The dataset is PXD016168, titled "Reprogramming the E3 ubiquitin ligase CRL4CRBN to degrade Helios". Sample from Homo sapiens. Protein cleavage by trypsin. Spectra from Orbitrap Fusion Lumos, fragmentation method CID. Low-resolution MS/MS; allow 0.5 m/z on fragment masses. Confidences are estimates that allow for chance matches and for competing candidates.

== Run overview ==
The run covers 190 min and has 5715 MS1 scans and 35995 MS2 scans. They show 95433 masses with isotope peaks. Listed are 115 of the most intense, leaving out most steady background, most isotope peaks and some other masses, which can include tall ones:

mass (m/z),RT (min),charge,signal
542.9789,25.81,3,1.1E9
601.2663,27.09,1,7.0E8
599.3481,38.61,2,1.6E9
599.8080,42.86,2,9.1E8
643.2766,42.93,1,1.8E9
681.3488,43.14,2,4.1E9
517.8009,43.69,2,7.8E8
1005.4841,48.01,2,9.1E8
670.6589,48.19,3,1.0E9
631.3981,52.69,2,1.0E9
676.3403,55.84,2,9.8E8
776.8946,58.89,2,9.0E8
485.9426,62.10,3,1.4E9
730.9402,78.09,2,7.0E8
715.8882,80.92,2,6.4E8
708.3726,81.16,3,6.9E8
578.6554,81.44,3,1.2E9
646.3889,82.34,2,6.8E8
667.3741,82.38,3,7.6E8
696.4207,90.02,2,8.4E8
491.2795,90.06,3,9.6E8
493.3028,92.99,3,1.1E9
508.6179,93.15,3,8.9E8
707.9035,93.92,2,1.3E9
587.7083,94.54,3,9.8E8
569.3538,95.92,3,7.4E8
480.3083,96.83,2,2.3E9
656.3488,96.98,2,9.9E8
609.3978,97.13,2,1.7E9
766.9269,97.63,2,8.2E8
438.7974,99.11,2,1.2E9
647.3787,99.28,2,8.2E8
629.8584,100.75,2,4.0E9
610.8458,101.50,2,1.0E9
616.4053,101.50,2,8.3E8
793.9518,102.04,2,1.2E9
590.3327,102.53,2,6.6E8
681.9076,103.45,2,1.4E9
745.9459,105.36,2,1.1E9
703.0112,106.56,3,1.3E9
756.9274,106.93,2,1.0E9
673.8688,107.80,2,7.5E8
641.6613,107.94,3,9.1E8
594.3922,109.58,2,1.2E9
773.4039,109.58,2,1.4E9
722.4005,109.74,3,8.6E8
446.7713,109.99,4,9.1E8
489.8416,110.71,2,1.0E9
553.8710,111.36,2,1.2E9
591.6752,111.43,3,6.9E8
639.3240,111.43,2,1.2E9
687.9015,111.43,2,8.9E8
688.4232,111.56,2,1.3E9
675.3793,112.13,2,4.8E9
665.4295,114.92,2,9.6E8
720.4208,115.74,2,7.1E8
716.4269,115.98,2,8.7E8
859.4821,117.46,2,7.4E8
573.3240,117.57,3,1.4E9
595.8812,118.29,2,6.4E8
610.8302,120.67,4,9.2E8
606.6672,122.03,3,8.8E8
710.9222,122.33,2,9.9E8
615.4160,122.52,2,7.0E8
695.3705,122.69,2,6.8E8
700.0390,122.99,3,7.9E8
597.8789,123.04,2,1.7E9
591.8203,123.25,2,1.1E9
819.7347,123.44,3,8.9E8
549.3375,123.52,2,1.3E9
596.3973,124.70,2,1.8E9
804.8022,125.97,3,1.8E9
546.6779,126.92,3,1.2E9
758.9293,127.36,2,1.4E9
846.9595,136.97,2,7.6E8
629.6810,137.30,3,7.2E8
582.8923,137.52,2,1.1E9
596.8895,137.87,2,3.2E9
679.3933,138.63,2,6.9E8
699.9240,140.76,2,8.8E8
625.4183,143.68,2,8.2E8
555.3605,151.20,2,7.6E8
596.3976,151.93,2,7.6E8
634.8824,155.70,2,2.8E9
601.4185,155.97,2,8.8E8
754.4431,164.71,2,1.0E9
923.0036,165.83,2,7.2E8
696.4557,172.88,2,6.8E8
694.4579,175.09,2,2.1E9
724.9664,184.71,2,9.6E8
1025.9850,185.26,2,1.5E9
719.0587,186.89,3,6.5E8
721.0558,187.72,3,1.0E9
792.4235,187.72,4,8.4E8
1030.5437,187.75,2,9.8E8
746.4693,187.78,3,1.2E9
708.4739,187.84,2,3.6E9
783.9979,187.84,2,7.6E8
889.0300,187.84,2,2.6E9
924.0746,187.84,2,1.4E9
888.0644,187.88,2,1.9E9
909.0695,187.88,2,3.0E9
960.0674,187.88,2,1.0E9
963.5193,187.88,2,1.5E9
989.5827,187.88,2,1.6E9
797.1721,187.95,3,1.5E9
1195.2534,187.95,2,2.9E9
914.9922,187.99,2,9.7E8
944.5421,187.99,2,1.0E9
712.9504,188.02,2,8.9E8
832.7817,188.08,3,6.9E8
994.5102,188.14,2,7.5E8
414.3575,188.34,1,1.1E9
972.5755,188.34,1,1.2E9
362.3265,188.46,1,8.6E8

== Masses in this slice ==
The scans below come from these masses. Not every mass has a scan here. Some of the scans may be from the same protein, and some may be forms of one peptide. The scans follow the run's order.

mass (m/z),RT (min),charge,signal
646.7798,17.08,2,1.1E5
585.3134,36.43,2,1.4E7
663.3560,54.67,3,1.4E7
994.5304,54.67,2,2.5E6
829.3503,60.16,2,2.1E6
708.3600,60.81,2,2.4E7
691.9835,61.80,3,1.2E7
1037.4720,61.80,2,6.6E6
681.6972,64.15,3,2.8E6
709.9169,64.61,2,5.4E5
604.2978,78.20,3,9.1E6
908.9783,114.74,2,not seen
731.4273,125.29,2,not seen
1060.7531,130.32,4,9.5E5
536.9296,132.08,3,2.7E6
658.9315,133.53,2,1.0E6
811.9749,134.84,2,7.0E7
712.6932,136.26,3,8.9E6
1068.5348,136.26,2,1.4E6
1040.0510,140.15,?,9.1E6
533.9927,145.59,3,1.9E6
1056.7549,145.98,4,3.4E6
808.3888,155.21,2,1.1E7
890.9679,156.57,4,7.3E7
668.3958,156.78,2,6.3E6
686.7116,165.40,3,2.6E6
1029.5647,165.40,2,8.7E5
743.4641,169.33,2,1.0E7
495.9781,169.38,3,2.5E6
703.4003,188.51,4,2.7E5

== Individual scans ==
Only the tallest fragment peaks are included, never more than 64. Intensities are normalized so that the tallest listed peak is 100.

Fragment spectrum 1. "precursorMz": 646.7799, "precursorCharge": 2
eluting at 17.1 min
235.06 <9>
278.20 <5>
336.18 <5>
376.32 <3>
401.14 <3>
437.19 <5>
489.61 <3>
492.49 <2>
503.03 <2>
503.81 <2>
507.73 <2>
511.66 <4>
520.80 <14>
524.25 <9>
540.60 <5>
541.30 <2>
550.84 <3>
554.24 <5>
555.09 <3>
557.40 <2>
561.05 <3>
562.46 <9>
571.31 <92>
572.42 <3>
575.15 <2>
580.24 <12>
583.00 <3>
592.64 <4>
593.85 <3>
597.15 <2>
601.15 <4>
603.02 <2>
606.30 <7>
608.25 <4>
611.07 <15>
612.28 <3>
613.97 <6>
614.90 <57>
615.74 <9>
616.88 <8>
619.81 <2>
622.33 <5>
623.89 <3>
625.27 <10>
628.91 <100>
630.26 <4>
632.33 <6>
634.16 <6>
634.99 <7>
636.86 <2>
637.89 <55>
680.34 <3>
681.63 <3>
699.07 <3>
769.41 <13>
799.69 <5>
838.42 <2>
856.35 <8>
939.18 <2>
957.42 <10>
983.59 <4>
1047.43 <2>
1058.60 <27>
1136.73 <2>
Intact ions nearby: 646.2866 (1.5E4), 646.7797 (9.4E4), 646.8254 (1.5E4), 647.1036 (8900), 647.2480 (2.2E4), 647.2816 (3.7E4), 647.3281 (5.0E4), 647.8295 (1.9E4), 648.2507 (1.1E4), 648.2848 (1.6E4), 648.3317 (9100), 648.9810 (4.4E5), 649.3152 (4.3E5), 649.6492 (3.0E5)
Best candidate: [TMT6plex]-DM[Oxidation]GGYSTTTD
Confidence in the match: 99%
Lower-ranked matches: -
From: Isocitrate dehydrogenase [NAD] subunit beta, mitochondrial (IDH3B, O43837)
Assigned peaks:
235.06  y2
336.18  y3
437.19  y4
524.25  y5
606.30  b4
637.89  precursor-H2O(2+)
769.41  b5
838.42  b6-H2O
856.35  b6
957.42  b7
1058.60  b8

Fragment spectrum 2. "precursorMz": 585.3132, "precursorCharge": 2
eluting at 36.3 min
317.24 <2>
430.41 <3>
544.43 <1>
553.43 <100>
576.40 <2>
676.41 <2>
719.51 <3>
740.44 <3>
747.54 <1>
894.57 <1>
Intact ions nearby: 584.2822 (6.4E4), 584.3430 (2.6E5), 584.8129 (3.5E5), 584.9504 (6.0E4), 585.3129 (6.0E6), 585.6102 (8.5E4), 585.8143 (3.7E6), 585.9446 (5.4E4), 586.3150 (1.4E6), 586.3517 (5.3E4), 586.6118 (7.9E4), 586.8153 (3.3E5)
Best candidate: [TMT6plex]-SLPGYM[Oxidation]TR
Confidence in the match: 90%
Lower-ranked matches: -
From: Isocitrate dehydrogenase [NAD] subunit beta, mitochondrial (IDH3B, O43837)
Assigned peaks:
430.41  b2
576.40  precursor-H2O(2+)
719.51  a5
740.44  y6
747.54  b5
894.57  b6

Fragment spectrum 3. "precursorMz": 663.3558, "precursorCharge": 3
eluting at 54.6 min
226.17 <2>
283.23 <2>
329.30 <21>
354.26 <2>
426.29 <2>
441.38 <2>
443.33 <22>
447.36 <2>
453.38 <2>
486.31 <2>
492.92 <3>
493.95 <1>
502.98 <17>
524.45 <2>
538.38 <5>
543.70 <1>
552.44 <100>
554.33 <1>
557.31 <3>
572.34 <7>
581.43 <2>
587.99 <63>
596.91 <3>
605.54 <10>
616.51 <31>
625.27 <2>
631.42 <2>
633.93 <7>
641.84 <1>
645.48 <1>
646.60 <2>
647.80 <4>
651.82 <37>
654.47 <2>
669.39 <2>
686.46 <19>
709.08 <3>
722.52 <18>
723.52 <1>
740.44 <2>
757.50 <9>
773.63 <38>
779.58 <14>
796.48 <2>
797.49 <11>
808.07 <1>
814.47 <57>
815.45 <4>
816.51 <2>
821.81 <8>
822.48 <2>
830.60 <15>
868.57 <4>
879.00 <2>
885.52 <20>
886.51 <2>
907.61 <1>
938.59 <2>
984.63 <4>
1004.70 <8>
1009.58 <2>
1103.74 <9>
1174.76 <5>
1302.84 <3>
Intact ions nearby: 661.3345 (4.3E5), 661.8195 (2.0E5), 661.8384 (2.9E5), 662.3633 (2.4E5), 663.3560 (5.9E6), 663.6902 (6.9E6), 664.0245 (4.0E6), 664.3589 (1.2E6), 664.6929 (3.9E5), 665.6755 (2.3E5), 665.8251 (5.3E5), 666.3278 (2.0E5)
Best candidate: [TMT6plex]-PGGPIAGPQVAGANENPGR
Confidence in the match: 99%
Lower-ranked matches: -
From: Protein KTI12 homolog (KTI12, Q96EK9)
Assigned peaks:
329.30  y3
441.38  b3
443.33  y4
492.92  y10(2+)
502.98  b9(2+)
538.38  b4
552.44  b10(2+)
572.34  y5
587.99  b11(2+)
605.54  y12(2+)
616.51  b12(2+)
633.93  y13(2+)
651.82  b13(2+)
686.46  y6
709.08  b14(2+)
722.52  b6
723.52  b6 13C
757.50  y7
773.63  b15(2+)
779.58  b7
797.49  y8-NH3
814.47  y8
815.45  y8 13C
830.60  b16(2+)
868.57  y9-NH3
885.52  y9
886.51  y9 13C
984.63  y10
1004.70  b9
1103.74  b10
1174.76  b11
1302.84  b13

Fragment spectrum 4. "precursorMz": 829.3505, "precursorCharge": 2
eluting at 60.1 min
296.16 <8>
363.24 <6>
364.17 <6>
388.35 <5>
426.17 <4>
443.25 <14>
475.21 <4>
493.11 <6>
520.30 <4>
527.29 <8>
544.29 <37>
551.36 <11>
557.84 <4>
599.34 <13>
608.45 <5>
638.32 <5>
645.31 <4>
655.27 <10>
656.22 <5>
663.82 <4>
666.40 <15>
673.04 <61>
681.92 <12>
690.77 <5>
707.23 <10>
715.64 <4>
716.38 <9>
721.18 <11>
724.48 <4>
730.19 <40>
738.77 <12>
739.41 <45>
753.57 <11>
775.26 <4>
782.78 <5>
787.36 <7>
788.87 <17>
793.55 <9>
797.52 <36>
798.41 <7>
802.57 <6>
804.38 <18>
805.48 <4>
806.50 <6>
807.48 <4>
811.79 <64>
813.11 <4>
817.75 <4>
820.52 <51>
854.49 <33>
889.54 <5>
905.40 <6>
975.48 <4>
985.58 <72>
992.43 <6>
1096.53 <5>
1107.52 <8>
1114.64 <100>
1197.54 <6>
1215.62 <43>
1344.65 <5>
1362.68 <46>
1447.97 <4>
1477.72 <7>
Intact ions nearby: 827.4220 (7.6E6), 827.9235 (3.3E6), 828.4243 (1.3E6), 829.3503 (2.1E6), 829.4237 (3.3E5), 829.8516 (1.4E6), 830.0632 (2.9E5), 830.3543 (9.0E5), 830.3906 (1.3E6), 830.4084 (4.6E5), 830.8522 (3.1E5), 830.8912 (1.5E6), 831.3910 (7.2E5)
Best candidate: [TMT6plex]-SAYDSTMETM[Oxidation]NY
Confidence in the match: 99%
Lower-ranked matches: -
From: ATP-citrate synthase (ACLY, P53396)
Assigned peaks:
296.16  y2
388.35  b2
426.17  y3-NH3
443.25  y3
527.29  y4-NH3
544.29  y4
551.36  b3
638.32  a4
655.27  y5-H2O
666.40  b4
753.57  b5
787.36  y6-NH3
804.38  y6
805.48  y6 13C
820.52  precursor-H2O(2+)
854.49  b6
905.40  y7
975.48  y8-NH3
985.58  b7
992.43  y8
1096.53  b8-H2O
1107.52  y9
1114.64  b8
1197.54  b9-H2O
1215.62  b9
1344.65  b10-H2O
1362.68  b10

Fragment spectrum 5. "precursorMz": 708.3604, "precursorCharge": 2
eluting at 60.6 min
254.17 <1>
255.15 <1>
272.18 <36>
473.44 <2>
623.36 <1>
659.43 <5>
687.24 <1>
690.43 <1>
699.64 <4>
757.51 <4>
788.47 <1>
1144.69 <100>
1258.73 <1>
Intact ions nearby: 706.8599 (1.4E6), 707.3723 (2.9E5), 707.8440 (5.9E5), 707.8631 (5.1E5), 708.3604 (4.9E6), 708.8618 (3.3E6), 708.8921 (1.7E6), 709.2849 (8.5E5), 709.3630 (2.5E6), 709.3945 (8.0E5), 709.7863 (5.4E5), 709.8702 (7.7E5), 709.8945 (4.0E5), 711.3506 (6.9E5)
Best candidate: [TMT6plex]-QWDEQLDPR
Confidence in the match: 90%
Lower-ranked matches: -
From: Probable helicase with zinc finger domain (HELZ, P42694)
Assigned peaks:
272.18  y2
659.43  b3
699.64  precursor-H2O(2+)
757.51  y6
788.47  b4
1144.69  b7

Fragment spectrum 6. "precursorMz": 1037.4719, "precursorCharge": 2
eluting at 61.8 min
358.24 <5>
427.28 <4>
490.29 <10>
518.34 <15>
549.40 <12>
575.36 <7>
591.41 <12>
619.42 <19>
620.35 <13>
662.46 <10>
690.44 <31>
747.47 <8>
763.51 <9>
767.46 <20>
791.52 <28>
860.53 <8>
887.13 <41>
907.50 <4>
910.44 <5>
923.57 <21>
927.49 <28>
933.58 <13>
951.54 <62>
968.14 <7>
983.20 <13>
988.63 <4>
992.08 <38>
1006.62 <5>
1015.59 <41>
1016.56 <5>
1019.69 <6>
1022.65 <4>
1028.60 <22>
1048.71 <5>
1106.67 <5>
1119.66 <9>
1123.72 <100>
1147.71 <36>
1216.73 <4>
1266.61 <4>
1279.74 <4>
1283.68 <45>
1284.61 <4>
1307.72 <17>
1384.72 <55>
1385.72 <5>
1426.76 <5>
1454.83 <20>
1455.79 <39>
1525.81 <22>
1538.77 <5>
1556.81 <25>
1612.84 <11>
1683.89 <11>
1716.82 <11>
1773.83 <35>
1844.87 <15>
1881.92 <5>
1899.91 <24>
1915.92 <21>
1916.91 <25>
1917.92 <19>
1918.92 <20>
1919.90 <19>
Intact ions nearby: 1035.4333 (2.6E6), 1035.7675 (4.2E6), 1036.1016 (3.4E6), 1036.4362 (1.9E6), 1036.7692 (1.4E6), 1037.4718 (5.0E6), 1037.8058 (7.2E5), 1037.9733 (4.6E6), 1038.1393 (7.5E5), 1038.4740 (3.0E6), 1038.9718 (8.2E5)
Best candidate: [TMT6plex]-AGC[Carbamidomethyl]TATC[Carbamidomethyl]PVC[Carbamidomethyl]FASASER
Confidence in the match: 99%
Lower-ranked matches: -
From: Lysine-specific histone demethylase 2 (KDM1B, Q8NB78)
Assigned peaks:
358.24  b2
490.29  a3
518.34  b3
549.40  y5
591.41  a4
619.42  b4
662.46  a5
690.44  b5
763.51  a6
767.46  y7
791.52  b6
910.44  y8-NH3
923.57  a7
927.49  y8
933.58  b7-H2O
951.54  b7
1028.60  precursor-H2O(2+)
1048.71  b8
1106.67  y10-NH3
1119.66  a9
1123.72  y10
1147.71  b9
1266.61  y11-NH3
1279.74  a10
1283.68  y11
1284.61  y11 13C
1307.72  b10
1384.72  y12
1385.72  y12 13C
1426.76  a11
1454.83  b11
1455.79  y13
1525.81  b12
1538.77  y14-H2O
1556.81  y14
1612.84  b13
1683.89  b14
1716.82  y15
1773.83  y16
1881.92  b16-H2O
1899.91  b16

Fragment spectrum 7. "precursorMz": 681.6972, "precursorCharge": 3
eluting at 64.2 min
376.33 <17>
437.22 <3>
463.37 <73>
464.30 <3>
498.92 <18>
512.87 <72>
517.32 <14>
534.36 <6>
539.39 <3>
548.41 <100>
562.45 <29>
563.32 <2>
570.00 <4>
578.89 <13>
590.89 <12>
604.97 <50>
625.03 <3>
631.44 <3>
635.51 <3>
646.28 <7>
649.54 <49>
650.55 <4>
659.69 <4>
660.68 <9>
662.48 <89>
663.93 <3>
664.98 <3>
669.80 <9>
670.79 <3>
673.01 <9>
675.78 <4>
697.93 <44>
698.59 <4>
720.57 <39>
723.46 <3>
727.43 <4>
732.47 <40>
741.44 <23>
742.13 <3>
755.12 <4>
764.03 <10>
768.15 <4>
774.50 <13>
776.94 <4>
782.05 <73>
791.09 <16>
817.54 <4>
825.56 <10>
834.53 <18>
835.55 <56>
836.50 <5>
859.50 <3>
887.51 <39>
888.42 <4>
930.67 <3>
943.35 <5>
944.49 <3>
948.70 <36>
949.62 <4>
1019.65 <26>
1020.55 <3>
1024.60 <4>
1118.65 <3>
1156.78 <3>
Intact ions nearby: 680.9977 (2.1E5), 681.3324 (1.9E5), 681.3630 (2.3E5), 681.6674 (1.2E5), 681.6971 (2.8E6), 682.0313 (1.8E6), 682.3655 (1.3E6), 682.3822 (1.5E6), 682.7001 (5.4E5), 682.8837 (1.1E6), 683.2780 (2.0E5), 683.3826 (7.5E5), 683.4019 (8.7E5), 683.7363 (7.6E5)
Best candidate: [TMT6plex]-DGDEQLHAIDASVSK[TMT6plex]
Confidence in the match: 99%
Lower-ranked matches: -
From: T-cell receptor-associated transmembrane adapter 1 (TRAT1, Q6PIZ9)
Assigned peaks:
376.33  y1
463.37  y2
464.30  y2 13C
512.87  b7(2+)
517.32  b3
548.41  b8(2+)
562.45  y3
563.32  y3 13C
578.89  y9(2+)
604.97  b9(2+)
631.44  y4-H2O
635.51  y10(2+)
646.28  b4
649.54  y4
650.55  y4 13C
662.48  b10(2+)
697.93  b11(2+)
720.57  y5
732.47  b12-H2O(2+)
741.44  b12(2+)
764.03  y12(2+)
774.50  b5
782.05  b13-H2O(2+)
791.09  b13(2+)
817.54  y6-H2O
825.56  b14-H2O(2+)
834.53  b14(2+)
835.55  y6
836.50  y6 13C
859.50  a6
887.51  b6
888.42  b6 13C
948.70  y7
949.62  y7 13C
1019.65  y8
1020.55  y8 13C
1024.60  b7
1156.78  y9

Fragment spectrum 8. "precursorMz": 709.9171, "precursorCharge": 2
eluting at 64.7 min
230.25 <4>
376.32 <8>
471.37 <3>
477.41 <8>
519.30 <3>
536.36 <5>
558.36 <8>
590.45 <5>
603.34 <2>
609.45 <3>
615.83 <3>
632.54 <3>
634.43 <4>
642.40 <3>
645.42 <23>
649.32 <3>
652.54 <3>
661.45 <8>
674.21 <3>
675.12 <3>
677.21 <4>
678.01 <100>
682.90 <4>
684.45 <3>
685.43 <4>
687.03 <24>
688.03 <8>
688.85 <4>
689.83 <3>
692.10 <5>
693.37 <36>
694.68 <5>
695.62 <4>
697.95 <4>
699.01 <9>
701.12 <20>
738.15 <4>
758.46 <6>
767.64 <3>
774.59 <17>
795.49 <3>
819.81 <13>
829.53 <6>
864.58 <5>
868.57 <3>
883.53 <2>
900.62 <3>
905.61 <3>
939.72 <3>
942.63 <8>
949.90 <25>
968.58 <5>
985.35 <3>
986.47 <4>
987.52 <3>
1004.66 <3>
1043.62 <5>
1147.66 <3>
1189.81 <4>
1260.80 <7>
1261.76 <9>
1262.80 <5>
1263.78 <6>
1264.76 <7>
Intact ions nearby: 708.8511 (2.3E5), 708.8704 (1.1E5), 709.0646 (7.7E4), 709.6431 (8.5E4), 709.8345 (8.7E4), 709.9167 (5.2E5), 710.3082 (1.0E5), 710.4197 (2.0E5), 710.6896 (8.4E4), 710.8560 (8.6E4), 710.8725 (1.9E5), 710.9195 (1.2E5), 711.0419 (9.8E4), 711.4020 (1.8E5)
Best candidate: [TMT6plex]-GQS[Formyl]DIAITK[TMT6plex]
Confidence in the match: 85%
Lower-ranked matches: -
From: DNA replication licensing factor MCM4 (MCM4, P33991)
Assigned peaks:
376.32  y1
477.41  y2
590.45  y3
645.42  b4
661.45  y4
701.12  precursor-H2O(2+)
758.46  b5
774.59  y5
829.53  b6
942.63  b7
1004.66  y7
1043.62  b8

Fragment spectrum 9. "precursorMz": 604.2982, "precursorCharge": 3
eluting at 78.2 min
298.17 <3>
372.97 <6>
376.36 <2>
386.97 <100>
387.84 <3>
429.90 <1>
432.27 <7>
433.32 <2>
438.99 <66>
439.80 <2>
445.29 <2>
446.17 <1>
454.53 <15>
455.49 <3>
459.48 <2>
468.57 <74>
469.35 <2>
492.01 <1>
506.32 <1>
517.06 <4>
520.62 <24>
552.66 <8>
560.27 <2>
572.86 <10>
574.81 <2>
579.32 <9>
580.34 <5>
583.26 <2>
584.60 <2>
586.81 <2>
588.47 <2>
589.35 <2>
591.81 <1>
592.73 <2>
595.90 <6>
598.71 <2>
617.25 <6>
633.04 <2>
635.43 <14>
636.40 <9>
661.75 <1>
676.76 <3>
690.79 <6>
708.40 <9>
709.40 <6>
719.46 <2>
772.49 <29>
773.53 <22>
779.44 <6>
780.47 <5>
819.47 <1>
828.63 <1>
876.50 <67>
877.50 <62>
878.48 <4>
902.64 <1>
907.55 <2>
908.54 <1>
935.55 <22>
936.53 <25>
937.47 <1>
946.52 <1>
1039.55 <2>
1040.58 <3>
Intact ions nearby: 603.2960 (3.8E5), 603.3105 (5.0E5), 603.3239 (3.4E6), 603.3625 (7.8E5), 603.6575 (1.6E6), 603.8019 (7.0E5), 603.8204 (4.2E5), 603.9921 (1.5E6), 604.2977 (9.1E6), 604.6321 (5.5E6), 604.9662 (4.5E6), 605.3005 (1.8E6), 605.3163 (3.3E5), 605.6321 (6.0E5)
Best candidate: [TMT6plex]-LYEHYPAEFPC[Carbamidomethyl]R
Confidence in the match: 99%
Lower-ranked matches: -
From: Probable helicase with zinc finger domain (HELZ, P42694)
Assigned peaks:
386.97  b4(2+)
432.27  y3
433.32  y3 13C
438.99  y7(2+)
468.57  b5(2+)
517.06  b6(2+)
520.62  y8(2+)
579.32  y4
580.34  y4 13C
635.43  b3
708.40  y5
772.49  b4
779.44  y6
876.50  y7
935.55  b5
1039.55  y8

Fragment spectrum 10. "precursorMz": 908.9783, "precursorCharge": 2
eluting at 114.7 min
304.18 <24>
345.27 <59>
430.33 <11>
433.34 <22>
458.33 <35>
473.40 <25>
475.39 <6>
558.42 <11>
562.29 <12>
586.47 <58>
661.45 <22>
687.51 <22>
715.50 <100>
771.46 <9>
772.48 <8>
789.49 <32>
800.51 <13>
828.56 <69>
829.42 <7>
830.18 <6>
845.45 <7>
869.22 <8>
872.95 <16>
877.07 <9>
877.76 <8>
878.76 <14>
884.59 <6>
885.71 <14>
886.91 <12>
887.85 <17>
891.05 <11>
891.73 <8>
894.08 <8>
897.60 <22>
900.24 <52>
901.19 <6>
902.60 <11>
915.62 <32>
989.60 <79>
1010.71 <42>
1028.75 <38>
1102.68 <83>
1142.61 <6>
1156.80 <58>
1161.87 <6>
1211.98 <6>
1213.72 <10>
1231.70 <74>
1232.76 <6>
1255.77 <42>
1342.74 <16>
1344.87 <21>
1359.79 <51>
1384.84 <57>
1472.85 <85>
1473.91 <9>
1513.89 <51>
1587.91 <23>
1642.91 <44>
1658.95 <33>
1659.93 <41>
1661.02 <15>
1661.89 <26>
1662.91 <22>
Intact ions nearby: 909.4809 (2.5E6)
Best candidate: [TMT6plex]-DLQELSIQVEEER
Confidence in the match: 99%
Lower-ranked matches: -
From: Zinc finger matrin-type protein 5 (ZMAT5, Q9UDW3)
Assigned peaks:
304.18  y2
345.27  b1
430.33  a2
433.34  y3
458.33  b2
558.42  a3
562.29  y4
586.47  b3
661.45  y5
687.51  a4
715.50  b4
771.46  y6-H2O
789.49  y6
800.51  a5
828.56  b5
829.42  b5 13C
884.59  y7-H2O
897.60  b6-H2O
900.24  precursor-H2O(2+)
902.60  y7
915.62  b6
989.60  y8
1010.71  b7-H2O
1028.75  b7
1102.68  y9
1156.80  b8
1213.72  y10-H2O
1231.70  y10
1232.76  y10 13C
1255.77  b9
1342.74  y11-NH3
1359.79  y11
1384.84  b10
1472.85  y12
1473.91  y12 13C
1513.89  b11
1642.91  b12

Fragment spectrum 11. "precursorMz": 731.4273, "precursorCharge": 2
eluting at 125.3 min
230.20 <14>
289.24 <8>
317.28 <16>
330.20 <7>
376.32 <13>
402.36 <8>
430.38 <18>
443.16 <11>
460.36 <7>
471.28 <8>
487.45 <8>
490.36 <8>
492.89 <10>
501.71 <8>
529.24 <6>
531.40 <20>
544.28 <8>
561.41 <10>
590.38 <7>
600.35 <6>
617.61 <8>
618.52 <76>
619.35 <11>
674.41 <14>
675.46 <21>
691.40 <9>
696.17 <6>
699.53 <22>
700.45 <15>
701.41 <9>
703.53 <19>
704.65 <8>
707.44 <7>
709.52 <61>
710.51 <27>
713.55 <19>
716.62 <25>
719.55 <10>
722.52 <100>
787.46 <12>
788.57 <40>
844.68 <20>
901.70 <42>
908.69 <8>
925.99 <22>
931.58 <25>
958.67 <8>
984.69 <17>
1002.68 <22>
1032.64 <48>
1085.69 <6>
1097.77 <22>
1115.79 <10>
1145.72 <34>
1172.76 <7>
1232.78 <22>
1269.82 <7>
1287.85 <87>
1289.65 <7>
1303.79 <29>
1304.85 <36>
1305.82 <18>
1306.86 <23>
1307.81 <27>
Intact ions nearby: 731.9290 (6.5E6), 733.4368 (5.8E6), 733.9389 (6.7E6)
Best candidate: [TMT6plex]-SLTSGLLTIGDR
Confidence in the match: 99%
Lower-ranked matches: -
From: ATP-citrate synthase (ACLY, P53396)
Assigned peaks:
289.24  a1
317.28  b1
330.20  y3-NH3
402.36  a2
430.38  b2
460.36  y4
531.40  b3
544.28  y5-NH3
561.41  y5
590.38  a4
600.35  b4-H2O
618.52  b4
619.35  b4 13C
674.41  y6
675.46  b5
722.52  precursor-H2O(2+)
787.46  y7
788.57  b6
844.68  y8
901.70  b7
931.58  y9
984.69  b8-H2O
1002.68  b8
1032.64  y10
1097.77  b9-H2O
1115.79  b9
1145.72  y11
1172.76  b10
1269.82  b11-H2O
1287.85  b11

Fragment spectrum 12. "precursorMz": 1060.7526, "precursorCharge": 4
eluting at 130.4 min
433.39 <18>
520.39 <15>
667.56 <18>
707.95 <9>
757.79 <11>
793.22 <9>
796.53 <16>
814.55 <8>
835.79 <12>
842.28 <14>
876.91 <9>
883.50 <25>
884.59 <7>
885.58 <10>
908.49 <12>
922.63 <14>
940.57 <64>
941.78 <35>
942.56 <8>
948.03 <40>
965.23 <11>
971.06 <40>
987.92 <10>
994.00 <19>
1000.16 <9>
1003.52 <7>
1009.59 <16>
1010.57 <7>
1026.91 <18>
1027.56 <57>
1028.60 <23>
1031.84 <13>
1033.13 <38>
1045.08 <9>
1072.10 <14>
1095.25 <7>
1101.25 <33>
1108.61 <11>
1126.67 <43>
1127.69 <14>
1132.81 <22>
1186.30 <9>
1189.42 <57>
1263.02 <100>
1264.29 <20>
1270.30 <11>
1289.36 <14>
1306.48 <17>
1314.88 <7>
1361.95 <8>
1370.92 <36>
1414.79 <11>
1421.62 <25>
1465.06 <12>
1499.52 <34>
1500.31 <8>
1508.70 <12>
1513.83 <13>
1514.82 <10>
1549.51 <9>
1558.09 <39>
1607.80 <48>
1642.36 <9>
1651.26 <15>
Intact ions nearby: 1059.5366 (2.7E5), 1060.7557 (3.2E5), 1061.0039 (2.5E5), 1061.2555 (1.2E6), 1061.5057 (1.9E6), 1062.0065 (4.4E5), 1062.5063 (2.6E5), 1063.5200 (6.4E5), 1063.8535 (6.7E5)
Best candidate: [TMT6plex]-EQAQQAGLDDEVPHGQESDLFSETSSVVSGSEM[Oxidation]SGK[TMT6plex]
Confidence in the match: 99%
Lower-ranked matches: -
From: Elongator complex protein 1 (ELP1, O95163)
Assigned peaks:
433.39  y2
520.39  y3
667.56  y4
707.95  b11(2+)
796.53  y5
814.55  b5
883.50  y6
884.59  y6 13C
885.58  b6
922.63  y7-H2O
940.57  y7
1009.59  y8-H2O
1027.56  y8
1028.60  y8 13C
1031.84  b17(2+)
1108.61  y9-H2O
1126.67  y9
1127.69  y9 13C
1132.81  b19(2+)
1189.42  b20(2+)
1263.02  b21(2+)
1306.48  b22(2+)
1361.95  b23-H2O(2+)
1370.92  b23(2+)
1414.79  b11
1421.62  b24(2+)
1465.06  b25(2+)
1499.52  b26-H2O(2+)
1513.83  b12
1514.82  b12 13C
1558.09  b27(2+)
1651.26  b29(2+)

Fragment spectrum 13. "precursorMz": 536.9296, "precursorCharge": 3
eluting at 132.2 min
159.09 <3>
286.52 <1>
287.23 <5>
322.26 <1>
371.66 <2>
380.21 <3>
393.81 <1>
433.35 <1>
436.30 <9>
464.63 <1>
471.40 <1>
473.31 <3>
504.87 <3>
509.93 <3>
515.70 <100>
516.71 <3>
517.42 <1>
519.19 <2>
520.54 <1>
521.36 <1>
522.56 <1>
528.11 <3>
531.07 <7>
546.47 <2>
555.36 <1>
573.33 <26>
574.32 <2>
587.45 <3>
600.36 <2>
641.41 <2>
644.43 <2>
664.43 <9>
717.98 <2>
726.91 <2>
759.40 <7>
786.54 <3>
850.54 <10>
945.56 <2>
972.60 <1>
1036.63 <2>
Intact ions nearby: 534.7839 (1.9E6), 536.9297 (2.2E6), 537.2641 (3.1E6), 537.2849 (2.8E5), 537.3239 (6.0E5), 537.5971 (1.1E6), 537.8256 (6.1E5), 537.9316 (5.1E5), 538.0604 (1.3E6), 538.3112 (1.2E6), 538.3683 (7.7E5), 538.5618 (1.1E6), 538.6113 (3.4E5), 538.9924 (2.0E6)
Best candidate: [TMT6plex]-TWM[Oxidation]WWHNFR
Confidence in the match: 99%
Lower-ranked matches: -
From: Protein arginine N-methyltransferase 5 (PRMT5, O14744)
Assigned peaks:
159.09  imm(W)
287.23  y4(2+)
380.21  y5(2+)
436.30  y3
473.31  y6(2+)
509.93  b5-H2O(2+)
517.42  b2
531.07  precursor-H2O(3+)
573.33  y4
574.32  y4 13C
587.45  b6(2+)
664.43  b3
759.40  y5
850.54  b4
945.56  y6

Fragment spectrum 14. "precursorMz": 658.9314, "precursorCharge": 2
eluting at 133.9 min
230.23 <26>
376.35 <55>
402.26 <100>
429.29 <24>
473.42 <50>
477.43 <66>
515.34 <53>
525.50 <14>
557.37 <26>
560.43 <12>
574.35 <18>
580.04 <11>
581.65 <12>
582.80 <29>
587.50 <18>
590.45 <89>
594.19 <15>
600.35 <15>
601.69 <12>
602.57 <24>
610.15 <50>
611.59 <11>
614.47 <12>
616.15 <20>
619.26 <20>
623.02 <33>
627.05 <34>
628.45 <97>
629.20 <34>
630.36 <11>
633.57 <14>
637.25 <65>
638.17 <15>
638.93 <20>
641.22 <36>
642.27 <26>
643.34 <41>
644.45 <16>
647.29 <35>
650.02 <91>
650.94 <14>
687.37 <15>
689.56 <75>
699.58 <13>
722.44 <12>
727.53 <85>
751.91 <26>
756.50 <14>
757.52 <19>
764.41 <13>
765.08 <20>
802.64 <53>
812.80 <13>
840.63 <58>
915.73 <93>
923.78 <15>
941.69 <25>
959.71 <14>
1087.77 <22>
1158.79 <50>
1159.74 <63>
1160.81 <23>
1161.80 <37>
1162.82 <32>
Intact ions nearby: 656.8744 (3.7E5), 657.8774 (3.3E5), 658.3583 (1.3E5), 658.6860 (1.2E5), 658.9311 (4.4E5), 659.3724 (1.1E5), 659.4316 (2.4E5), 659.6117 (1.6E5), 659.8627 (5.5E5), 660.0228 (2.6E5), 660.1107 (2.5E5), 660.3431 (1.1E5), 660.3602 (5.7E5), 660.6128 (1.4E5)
Best candidate: [TMT6plex]-GDLLVLTK[TMT6plex]
Confidence in the match: 99%
Lower-ranked matches: -
From: Unconventional myosin-VIIb (MYO7B, Q6PIF6)
Assigned peaks:
376.35  y1
402.26  b2
477.43  y2
515.34  b3
590.45  y3
628.45  b4
650.02  precursor-H2O(2+)
689.56  y4
727.53  b5
802.64  y5
840.63  b6
915.73  y6
941.69  b7

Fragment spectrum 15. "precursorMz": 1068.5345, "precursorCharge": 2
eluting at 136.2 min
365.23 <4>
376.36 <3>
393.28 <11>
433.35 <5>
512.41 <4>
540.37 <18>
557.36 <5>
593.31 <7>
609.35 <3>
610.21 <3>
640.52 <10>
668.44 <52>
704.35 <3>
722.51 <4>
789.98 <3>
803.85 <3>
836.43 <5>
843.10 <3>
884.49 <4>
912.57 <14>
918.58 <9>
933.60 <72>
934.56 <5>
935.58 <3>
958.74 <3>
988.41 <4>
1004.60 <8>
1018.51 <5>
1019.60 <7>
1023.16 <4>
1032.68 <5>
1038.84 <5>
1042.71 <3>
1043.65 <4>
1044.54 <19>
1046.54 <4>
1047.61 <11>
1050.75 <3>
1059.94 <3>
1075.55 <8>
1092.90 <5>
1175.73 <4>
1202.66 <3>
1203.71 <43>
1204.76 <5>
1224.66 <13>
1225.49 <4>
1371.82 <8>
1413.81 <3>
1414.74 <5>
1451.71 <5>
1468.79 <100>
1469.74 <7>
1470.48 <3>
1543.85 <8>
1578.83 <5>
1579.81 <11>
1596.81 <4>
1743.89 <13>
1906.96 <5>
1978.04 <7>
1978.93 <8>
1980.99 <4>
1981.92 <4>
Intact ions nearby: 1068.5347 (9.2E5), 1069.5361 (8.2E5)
Best candidate: [TMT6plex]-YFQPFYQPNEC[Carbamidomethyl]GK[TMT6plex]
Confidence in the match: 99%
Lower-ranked matches: -
From: Lysine-specific histone demethylase 2 (KDM1B, Q8NB78)
Assigned peaks:
365.23  a1
376.36  y1
393.28  b1
433.35  y2
512.41  a2
540.37  b2
593.31  y3
640.52  a3
668.44  b3
704.35  y4-H2O
722.51  y4
789.98  y11-H2O(2+)
836.43  y5
884.49  a5
912.57  b5
933.60  y6
934.56  y6 13C
1043.65  y7-H2O
1044.54  y7-NH3
1047.61  a6
1075.55  b6
1175.73  a7
1203.71  b7
1204.76  b7 13C
1224.66  y8
1225.49  y8 13C
1371.82  y9
1414.74  b9
1451.71  y10-NH3
1468.79  y10
1469.74  y10 13C
1543.85  b10
1578.83  y11-H2O
1579.81  y11-NH3
1596.81  y11
1743.89  y12

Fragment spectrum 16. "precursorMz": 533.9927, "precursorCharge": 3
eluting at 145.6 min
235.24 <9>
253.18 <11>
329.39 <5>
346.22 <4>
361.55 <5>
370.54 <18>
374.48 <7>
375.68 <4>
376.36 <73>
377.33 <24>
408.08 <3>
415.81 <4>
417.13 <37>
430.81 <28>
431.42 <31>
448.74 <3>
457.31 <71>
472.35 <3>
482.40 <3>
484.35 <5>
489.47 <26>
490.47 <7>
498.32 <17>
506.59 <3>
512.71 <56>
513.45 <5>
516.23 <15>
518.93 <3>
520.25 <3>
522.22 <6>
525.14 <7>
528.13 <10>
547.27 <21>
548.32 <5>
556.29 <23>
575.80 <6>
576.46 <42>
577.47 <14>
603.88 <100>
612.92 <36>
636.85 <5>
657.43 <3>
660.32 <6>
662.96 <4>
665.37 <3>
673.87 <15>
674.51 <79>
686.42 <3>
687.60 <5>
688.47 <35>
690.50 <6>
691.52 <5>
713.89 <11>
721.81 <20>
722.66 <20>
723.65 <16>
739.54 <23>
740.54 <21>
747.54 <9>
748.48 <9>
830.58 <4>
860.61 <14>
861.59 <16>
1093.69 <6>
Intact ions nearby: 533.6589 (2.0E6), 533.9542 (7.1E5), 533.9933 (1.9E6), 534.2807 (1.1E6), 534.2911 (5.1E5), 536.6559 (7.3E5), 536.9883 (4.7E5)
Best candidate: [TMT6plex]-VTIM[Oxidation]GIYSIK[TMT6plex] at M+1
Confidence in the match: 90%
Lower-ranked matches: -
From: DNA replication licensing factor MCM5 (MCM5, P33992)
Assigned peaks:
329.39  b1
370.54  y4(2+)
374.48  b5(2+)
376.36  y1
377.33  y1 13C
430.81  b6(2+)
472.35  y2-NH3
489.47  y2
490.47  y2 13C
512.71  b7(2+)
556.29  b8(2+)
576.46  y3
577.47  y3 13C
690.50  b4
739.54  y4
747.54  b5
860.61  b6

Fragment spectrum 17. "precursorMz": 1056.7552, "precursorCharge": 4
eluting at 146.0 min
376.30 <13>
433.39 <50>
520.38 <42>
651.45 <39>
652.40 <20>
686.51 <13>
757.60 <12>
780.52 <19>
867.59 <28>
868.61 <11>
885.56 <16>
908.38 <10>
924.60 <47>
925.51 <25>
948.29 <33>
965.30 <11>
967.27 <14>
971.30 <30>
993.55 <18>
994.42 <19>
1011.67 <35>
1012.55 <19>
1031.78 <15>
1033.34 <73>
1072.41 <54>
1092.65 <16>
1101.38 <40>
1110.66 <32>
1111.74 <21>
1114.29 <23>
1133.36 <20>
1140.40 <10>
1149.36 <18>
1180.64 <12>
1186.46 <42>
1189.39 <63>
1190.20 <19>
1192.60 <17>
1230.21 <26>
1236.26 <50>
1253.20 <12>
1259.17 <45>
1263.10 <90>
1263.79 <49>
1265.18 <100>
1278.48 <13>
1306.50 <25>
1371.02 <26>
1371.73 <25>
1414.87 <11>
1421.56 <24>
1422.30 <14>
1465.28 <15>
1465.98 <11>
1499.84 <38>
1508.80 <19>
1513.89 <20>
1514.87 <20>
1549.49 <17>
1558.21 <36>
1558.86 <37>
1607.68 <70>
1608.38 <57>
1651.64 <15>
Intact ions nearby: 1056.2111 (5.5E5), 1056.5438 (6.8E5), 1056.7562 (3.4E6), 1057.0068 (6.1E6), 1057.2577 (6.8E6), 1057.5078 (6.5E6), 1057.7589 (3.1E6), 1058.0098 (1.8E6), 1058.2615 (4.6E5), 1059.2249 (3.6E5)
Compared with scan 12, the neutral mass is about 15.99 Da lighter. Shared peaks include that scan's b17(2+), b20(2+), b22(2+), b23(2+), b24(2+), b27(2+), y2 and y3. Shifted by that mass: scan 12's y4 to 651.45, y5 to 780.52, y6 to 867.59, y7 to 924.60, y8 to 1011.67.
Best candidate: [TMT6plex]-EQAQQAGLDDEVPHGQESDLFSETSSVVSGSEMSGK[TMT6plex]
Confidence in the match: 99%
Lower-ranked matches: -
From: Elongator complex protein 1 (ELP1, O95163)
Assigned peaks:
376.30  y1
433.39  y2
520.38  y3
651.45  y4
652.40  y4 13C
686.51  b4
757.60  b12(2+)
780.52  y5
867.59  y6
868.61  y6 13C
885.56  b6
924.60  y7
967.27  b16(2+)
993.55  y8-H2O
1011.67  y8
1012.55  y8 13C
1031.78  b17(2+)
1092.65  y9-H2O
1110.66  y9
1111.74  y9 13C
1189.39  b20(2+)
1192.60  y10-NH3
1230.21  y22-H2O(2+)
1306.50  b22(2+)
1371.02  b23(2+)
1414.87  b11
1421.56  b24(2+)
1513.89  b12
1514.87  b12 13C
1558.21  b27(2+)
1607.68  b28(2+)

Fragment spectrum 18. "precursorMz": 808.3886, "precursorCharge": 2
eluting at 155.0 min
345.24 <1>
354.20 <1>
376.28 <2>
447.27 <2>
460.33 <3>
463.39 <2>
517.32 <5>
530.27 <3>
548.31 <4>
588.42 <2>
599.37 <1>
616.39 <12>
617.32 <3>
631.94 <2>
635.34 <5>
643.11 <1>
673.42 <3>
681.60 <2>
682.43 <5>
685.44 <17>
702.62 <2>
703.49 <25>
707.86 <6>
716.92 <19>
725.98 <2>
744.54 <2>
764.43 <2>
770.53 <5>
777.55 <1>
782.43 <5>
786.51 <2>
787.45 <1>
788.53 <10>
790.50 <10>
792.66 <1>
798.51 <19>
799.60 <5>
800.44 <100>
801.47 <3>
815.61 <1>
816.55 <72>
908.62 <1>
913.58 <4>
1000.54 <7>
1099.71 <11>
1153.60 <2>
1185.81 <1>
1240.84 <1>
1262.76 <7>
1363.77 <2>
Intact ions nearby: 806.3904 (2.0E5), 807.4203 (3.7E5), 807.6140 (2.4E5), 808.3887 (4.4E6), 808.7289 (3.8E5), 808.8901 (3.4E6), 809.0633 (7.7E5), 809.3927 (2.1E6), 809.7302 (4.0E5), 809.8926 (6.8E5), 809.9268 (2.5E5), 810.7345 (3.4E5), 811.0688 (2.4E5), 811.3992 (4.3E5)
Best candidate: [TMT6plex]-DDGVSIPGEYTSF
Confidence in the match: 99%
Lower-ranked matches: -
From: Protein arginine N-methyltransferase 5 (PRMT5, O14744)
Assigned peaks:
460.33  b2
616.39  b4
617.32  b4 13C
685.44  b5-H2O or y6-H2O
703.49  b5 or y6
782.43  y7-H2O
788.53  a6
798.51  b6-H2O
800.44  y7
801.47  y7 13C
816.55  b6
1000.54  y9
1099.71  y10 or b9
1262.76  b10
1363.77  b11

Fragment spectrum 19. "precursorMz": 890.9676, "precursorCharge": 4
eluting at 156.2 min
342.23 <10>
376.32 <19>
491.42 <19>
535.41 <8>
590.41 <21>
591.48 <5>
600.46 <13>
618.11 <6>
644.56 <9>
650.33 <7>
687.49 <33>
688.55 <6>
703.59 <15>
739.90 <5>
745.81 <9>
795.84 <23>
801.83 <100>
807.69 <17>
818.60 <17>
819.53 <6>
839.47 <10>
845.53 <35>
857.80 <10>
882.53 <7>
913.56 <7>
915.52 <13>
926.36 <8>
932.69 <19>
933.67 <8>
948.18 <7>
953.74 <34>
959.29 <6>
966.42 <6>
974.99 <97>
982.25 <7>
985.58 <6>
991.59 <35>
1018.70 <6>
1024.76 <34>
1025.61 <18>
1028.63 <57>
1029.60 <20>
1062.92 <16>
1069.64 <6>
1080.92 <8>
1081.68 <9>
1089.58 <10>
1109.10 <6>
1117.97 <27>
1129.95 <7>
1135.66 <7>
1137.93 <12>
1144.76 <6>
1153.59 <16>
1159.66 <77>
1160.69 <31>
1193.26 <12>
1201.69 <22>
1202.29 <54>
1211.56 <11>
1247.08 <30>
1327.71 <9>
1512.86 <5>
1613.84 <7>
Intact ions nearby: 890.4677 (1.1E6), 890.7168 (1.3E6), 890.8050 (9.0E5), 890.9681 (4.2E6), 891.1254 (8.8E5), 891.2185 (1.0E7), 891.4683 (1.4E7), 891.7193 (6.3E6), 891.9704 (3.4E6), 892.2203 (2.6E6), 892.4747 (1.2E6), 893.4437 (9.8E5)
Best candidate: [TMT6plex]-LQESPEDMPAGQTPHTVILFAHNDLVDK[TMT6plex]
Confidence in the match: 99%
Lower-ranked matches: -
From: DNA replication licensing factor MCM4 (MCM4, P33991)
Assigned peaks:
376.32  y1
491.42  y2
535.41  y7(2+)
590.41  y3
591.48  y3 13C
600.46  b3
618.11  y14(3+)
650.33  y15(3+)
687.49  b4
688.55  b4 13C
703.59  y4
745.81  y18(3+)
801.83  y20(3+)
818.60  y5
819.53  y5 13C
845.53  y21(3+)
857.80  y13(2+)
913.56  b6
926.36  y14(2+)
932.69  y6
933.67  y6 13C
953.74  b24(3+)
974.99  b16(2+) or y15(2+)
991.59  b25(3+)
1024.76  b17(2+)
1028.63  b7
1029.60  b7 13C
1062.92  b27(3+)
1069.64  y7
1089.58  y17(2+)
1117.97  y18(2+)
1137.93  b19(2+)
1153.59  y19(2+)
1159.66  b8
1160.69  b8 13C
1201.69  y20(2+)
1211.56  b20(2+)
1247.08  b21(2+)
1327.71  b10
1512.86  b12
1613.84  b13

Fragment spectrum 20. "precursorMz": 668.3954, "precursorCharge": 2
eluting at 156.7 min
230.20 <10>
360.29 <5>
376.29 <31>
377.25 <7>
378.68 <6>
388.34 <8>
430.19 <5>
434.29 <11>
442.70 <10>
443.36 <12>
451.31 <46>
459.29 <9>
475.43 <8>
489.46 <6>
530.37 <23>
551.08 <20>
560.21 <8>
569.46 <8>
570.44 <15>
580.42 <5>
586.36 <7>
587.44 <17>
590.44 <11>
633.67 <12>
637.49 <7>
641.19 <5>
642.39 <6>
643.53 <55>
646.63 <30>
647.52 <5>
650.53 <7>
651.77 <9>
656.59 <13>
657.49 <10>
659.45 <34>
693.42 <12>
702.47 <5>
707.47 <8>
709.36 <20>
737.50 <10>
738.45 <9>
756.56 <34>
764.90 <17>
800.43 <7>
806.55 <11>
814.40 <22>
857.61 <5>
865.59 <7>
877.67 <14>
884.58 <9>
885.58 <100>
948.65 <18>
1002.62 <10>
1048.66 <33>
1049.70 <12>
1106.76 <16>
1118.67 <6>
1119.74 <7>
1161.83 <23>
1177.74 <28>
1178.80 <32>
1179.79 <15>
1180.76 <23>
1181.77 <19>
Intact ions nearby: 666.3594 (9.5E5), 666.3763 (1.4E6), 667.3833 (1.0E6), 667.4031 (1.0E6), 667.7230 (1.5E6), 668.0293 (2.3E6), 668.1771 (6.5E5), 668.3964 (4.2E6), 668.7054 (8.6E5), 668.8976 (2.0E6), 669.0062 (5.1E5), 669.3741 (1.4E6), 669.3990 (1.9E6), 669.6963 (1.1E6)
Best candidate: [TMT6plex]-GTAAILEYLR
Confidence in the match: 99%
Lower-ranked matches: -
From: Leucine-rich repeat-containing protein 40 (LRRC40, Q9H9A6)
Assigned peaks:
360.29  a2
388.34  b2
434.29  y3-NH3
451.31  y3
459.29  b3
530.37  b4
580.42  y4
643.53  b5
659.45  precursor-H2O(2+)
693.42  y5
756.56  b6
806.55  y6
857.61  a7
877.67  y7
885.58  b7
948.65  y8
1048.66  b8
1049.70  y9
1161.83  b9

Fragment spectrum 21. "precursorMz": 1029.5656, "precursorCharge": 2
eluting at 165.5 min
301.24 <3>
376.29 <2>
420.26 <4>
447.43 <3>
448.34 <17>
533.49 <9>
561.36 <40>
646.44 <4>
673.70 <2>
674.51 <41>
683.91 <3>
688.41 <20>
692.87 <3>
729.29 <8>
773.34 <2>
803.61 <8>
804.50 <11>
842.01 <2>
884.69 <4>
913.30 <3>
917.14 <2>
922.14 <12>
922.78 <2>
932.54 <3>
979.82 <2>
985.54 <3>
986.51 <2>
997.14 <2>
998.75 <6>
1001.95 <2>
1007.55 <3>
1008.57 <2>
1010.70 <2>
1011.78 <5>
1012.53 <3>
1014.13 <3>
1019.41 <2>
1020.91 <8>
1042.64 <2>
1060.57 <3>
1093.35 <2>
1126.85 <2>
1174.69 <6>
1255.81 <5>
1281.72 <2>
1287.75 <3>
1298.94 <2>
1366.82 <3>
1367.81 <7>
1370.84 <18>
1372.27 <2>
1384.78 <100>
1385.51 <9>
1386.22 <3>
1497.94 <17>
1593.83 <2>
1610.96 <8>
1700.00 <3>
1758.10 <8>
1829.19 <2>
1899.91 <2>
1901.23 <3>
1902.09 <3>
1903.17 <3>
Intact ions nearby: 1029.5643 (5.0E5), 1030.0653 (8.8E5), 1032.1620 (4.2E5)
Best candidate: [TMT6plex]-AFLLPLNQEDNTNLAR
Confidence in the match: 99%
Lower-ranked matches: -
From: Protein arginine N-methyltransferase 5 (PRMT5, O14744)
Assigned peaks:
301.24  b1
420.26  a2
448.34  b2
533.49  a3
561.36  b3
646.44  a4
674.51  b4
683.91  y12-H2O(2+)
688.41  y6
692.87  y12(2+)
803.61  y7
884.69  b6
932.54  y8
998.75  b7
1042.64  y9-H2O
1060.57  y9
1126.85  b8
1174.69  y10
1255.81  b9
1287.75  y11
1366.82  y12-H2O
1367.81  y12-NH3
1370.84  b10
1384.78  y12
1497.94  y13
1610.96  y14
1700.00  b13
1758.10  y15

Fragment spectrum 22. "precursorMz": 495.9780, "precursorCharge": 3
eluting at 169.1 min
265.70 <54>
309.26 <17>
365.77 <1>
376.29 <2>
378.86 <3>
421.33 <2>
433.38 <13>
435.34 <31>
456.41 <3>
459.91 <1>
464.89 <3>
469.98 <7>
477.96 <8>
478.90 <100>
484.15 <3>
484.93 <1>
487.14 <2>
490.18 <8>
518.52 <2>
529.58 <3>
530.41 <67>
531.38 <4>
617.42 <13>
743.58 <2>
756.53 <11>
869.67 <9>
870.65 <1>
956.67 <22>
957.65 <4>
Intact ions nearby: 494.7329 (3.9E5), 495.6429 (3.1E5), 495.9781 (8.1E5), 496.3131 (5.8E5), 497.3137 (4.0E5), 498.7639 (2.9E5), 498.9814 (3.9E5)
Best candidate: [TMT6plex]-LWLNISPGK[TMT6plex]
Confidence in the match: 99%
Lower-ranked matches: -
From: Unconventional myosin-VIIb (MYO7B, Q6PIF6)
Assigned peaks:
265.70  y3(2+)
309.26  y4(2+)
376.29  y1
378.86  b4(2+)
433.38  y2
435.34  b5(2+)
469.98  b6-H2O(2+)
478.90  b6(2+)
490.18  precursor-H2O(3+)
518.52  b7-H2O(2+)
529.58  b2
530.41  y3
531.38  y3 13C
617.42  y4
756.53  b4
869.67  b5
870.65  b5 13C
956.67  b6

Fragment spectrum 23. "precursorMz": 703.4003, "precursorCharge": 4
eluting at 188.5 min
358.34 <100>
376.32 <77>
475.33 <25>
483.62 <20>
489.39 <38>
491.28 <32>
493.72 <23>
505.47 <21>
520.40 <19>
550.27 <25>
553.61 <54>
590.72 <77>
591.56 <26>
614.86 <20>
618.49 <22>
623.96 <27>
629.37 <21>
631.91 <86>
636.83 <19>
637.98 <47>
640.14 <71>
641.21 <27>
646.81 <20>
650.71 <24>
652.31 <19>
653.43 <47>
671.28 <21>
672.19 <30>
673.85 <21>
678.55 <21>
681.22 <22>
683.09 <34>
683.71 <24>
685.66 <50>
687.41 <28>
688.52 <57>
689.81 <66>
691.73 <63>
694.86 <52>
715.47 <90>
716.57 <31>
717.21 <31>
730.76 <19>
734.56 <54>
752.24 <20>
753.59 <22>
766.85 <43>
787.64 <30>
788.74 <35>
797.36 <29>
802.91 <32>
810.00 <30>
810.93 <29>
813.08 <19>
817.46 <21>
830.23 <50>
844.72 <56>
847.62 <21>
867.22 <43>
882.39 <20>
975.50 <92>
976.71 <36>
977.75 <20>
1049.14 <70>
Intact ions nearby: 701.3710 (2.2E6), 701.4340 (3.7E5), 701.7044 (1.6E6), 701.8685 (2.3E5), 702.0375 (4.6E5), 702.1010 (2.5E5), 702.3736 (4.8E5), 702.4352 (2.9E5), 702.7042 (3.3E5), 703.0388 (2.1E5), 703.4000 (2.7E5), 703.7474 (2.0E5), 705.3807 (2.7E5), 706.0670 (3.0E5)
Best candidate: [TMT6plex]-GFFATLVDVVVQSLGDAFPELK[TMT6plex]
Confidence in the match: 90%
Lower-ranked matches: -
From: Alanine--tRNA ligase, cytoplasmic (AARS1, P49588)
Assigned peaks:
358.34  y1-H2O or y4(2+)
376.32  y1
489.39  y2
618.49  y3
652.31  b4
689.81  b11(2+)
715.47  y4
716.57  y4 13C
753.59  b12(2+) or b5
766.85  y12(2+)
797.36  b13(2+)
882.39  b15(2+)
975.50  b17(2+)

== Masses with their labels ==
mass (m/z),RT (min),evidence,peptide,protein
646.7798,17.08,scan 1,[TMT6plex]-DM[Oxidation]GGYSTTTD,IDH3B
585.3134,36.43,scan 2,[TMT6plex]-SLPGYM[Oxidation]TR,IDH3B
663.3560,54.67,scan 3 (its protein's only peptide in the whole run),[TMT6plex]-PGGPIAGPQVAGANENPGR,KTI12 (rests on one peptide)
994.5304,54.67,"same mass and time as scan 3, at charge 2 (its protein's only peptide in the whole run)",[TMT6plex]-PGGPIAGPQVAGANENPGR,KTI12 (rests on one peptide)
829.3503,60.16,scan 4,[TMT6plex]-SAYDSTMETM[Oxidation]NY,ACLY
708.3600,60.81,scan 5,[TMT6plex]-QWDEQLDPR,HELZ
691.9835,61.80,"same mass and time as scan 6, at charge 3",[TMT6plex]-AGC[Carbamidomethyl]TATC[Carbamidomethyl]PVC[Carbamidomethyl]FASASER,KDM1B
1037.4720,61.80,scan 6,[TMT6plex]-AGC[Carbamidomethyl]TATC[Carbamidomethyl]PVC[Carbamidomethyl]FASASER,KDM1B
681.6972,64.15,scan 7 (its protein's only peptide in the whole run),[TMT6plex]-DGDEQLHAIDASVSK[TMT6plex],TRAT1 (rests on one peptide)
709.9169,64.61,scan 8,[TMT6plex]-GQS[Formyl]DIAITK[TMT6plex],MCM4
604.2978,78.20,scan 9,[TMT6plex]-LYEHYPAEFPC[Carbamidomethyl]R,HELZ
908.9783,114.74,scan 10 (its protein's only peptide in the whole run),[TMT6plex]-DLQELSIQVEEER,ZMAT5 (rests on one peptide)
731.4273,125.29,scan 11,[TMT6plex]-SLTSGLLTIGDR,ACLY
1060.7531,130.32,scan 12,[TMT6plex]-EQAQQAGLDDEVPHGQESDLFSETSSVVSGSEM[Oxidation]SGK[TMT6plex],ELP1
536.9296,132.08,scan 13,[TMT6plex]-TWM[Oxidation]WWHNFR,PRMT5
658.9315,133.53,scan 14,[TMT6plex]-GDLLVLTK[TMT6plex],MYO7B
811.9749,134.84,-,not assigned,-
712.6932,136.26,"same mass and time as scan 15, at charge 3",[TMT6plex]-YFQPFYQPNEC[Carbamidomethyl]GK[TMT6plex],KDM1B
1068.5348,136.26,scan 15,[TMT6plex]-YFQPFYQPNEC[Carbamidomethyl]GK[TMT6plex],KDM1B
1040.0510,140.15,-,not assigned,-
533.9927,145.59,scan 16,[TMT6plex]-VTIM[Oxidation]GIYSIK[TMT6plex] at M+1,MCM5
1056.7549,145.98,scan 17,[TMT6plex]-EQAQQAGLDDEVPHGQESDLFSETSSVVSGSEMSGK[TMT6plex],ELP1
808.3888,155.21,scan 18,[TMT6plex]-DDGVSIPGEYTSF,PRMT5
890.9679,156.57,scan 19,[TMT6plex]-LQESPEDMPAGQTPHTVILFAHNDLVDK[TMT6plex],MCM4
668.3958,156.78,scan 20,[TMT6plex]-GTAAILEYLR,LRRC40
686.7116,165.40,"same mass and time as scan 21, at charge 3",[TMT6plex]-AFLLPLNQEDNTNLAR,PRMT5
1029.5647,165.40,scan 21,[TMT6plex]-AFLLPLNQEDNTNLAR,PRMT5
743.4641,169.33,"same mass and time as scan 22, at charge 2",[TMT6plex]-LWLNISPGK[TMT6plex],MYO7B
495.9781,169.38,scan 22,[TMT6plex]-LWLNISPGK[TMT6plex],MYO7B
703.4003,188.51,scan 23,[TMT6plex]-GFFATLVDVVVQSLGDAFPELK[TMT6plex],AARS1

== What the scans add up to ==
- Scans 1 and 2: 2 peptides of Isocitrate dehydrogenase [NAD] subunit beta, mitochondrial (IDH3B, O43837). These scans cover residues 147-154 and 362-371 of its 385 residues.
- Scans 4 and 11: 2 peptides of ATP-citrate synthase (ACLY, P53396). These scans cover residues 577-588 and 923-934 of its 1101 residues.
- Scans 5 and 9: 2 peptides of Probable helicase with zinc finger domain (HELZ, P42694). These scans cover residues 633-641 and 848-859 of its 1942 residues.
- Scans 6 and 15: 2 peptides of Lysine-specific histone demethylase 2 (KDM1B, Q8NB78). These scans cover residues 56-72 and 268-280 of its 822 residues.
- Scans 8 and 19: 2 peptides of DNA replication licensing factor MCM4 (MCM4, P33991). These scans cover residues 354-381 and 829-837 of its 863 residues.
- Scans 13, 18 and 21: 3 peptides of Protein arginine N-methyltransferase 5 (PRMT5, O14744). These scans cover residues 121-136, 185-193 and 459-471 of its 637 residues.
- Scans 14 and 22: 2 peptides of Unconventional myosin-VIIb (MYO7B, Q6PIF6). These scans cover residues 1526-1533 and 1894-1902 of its 2116 residues.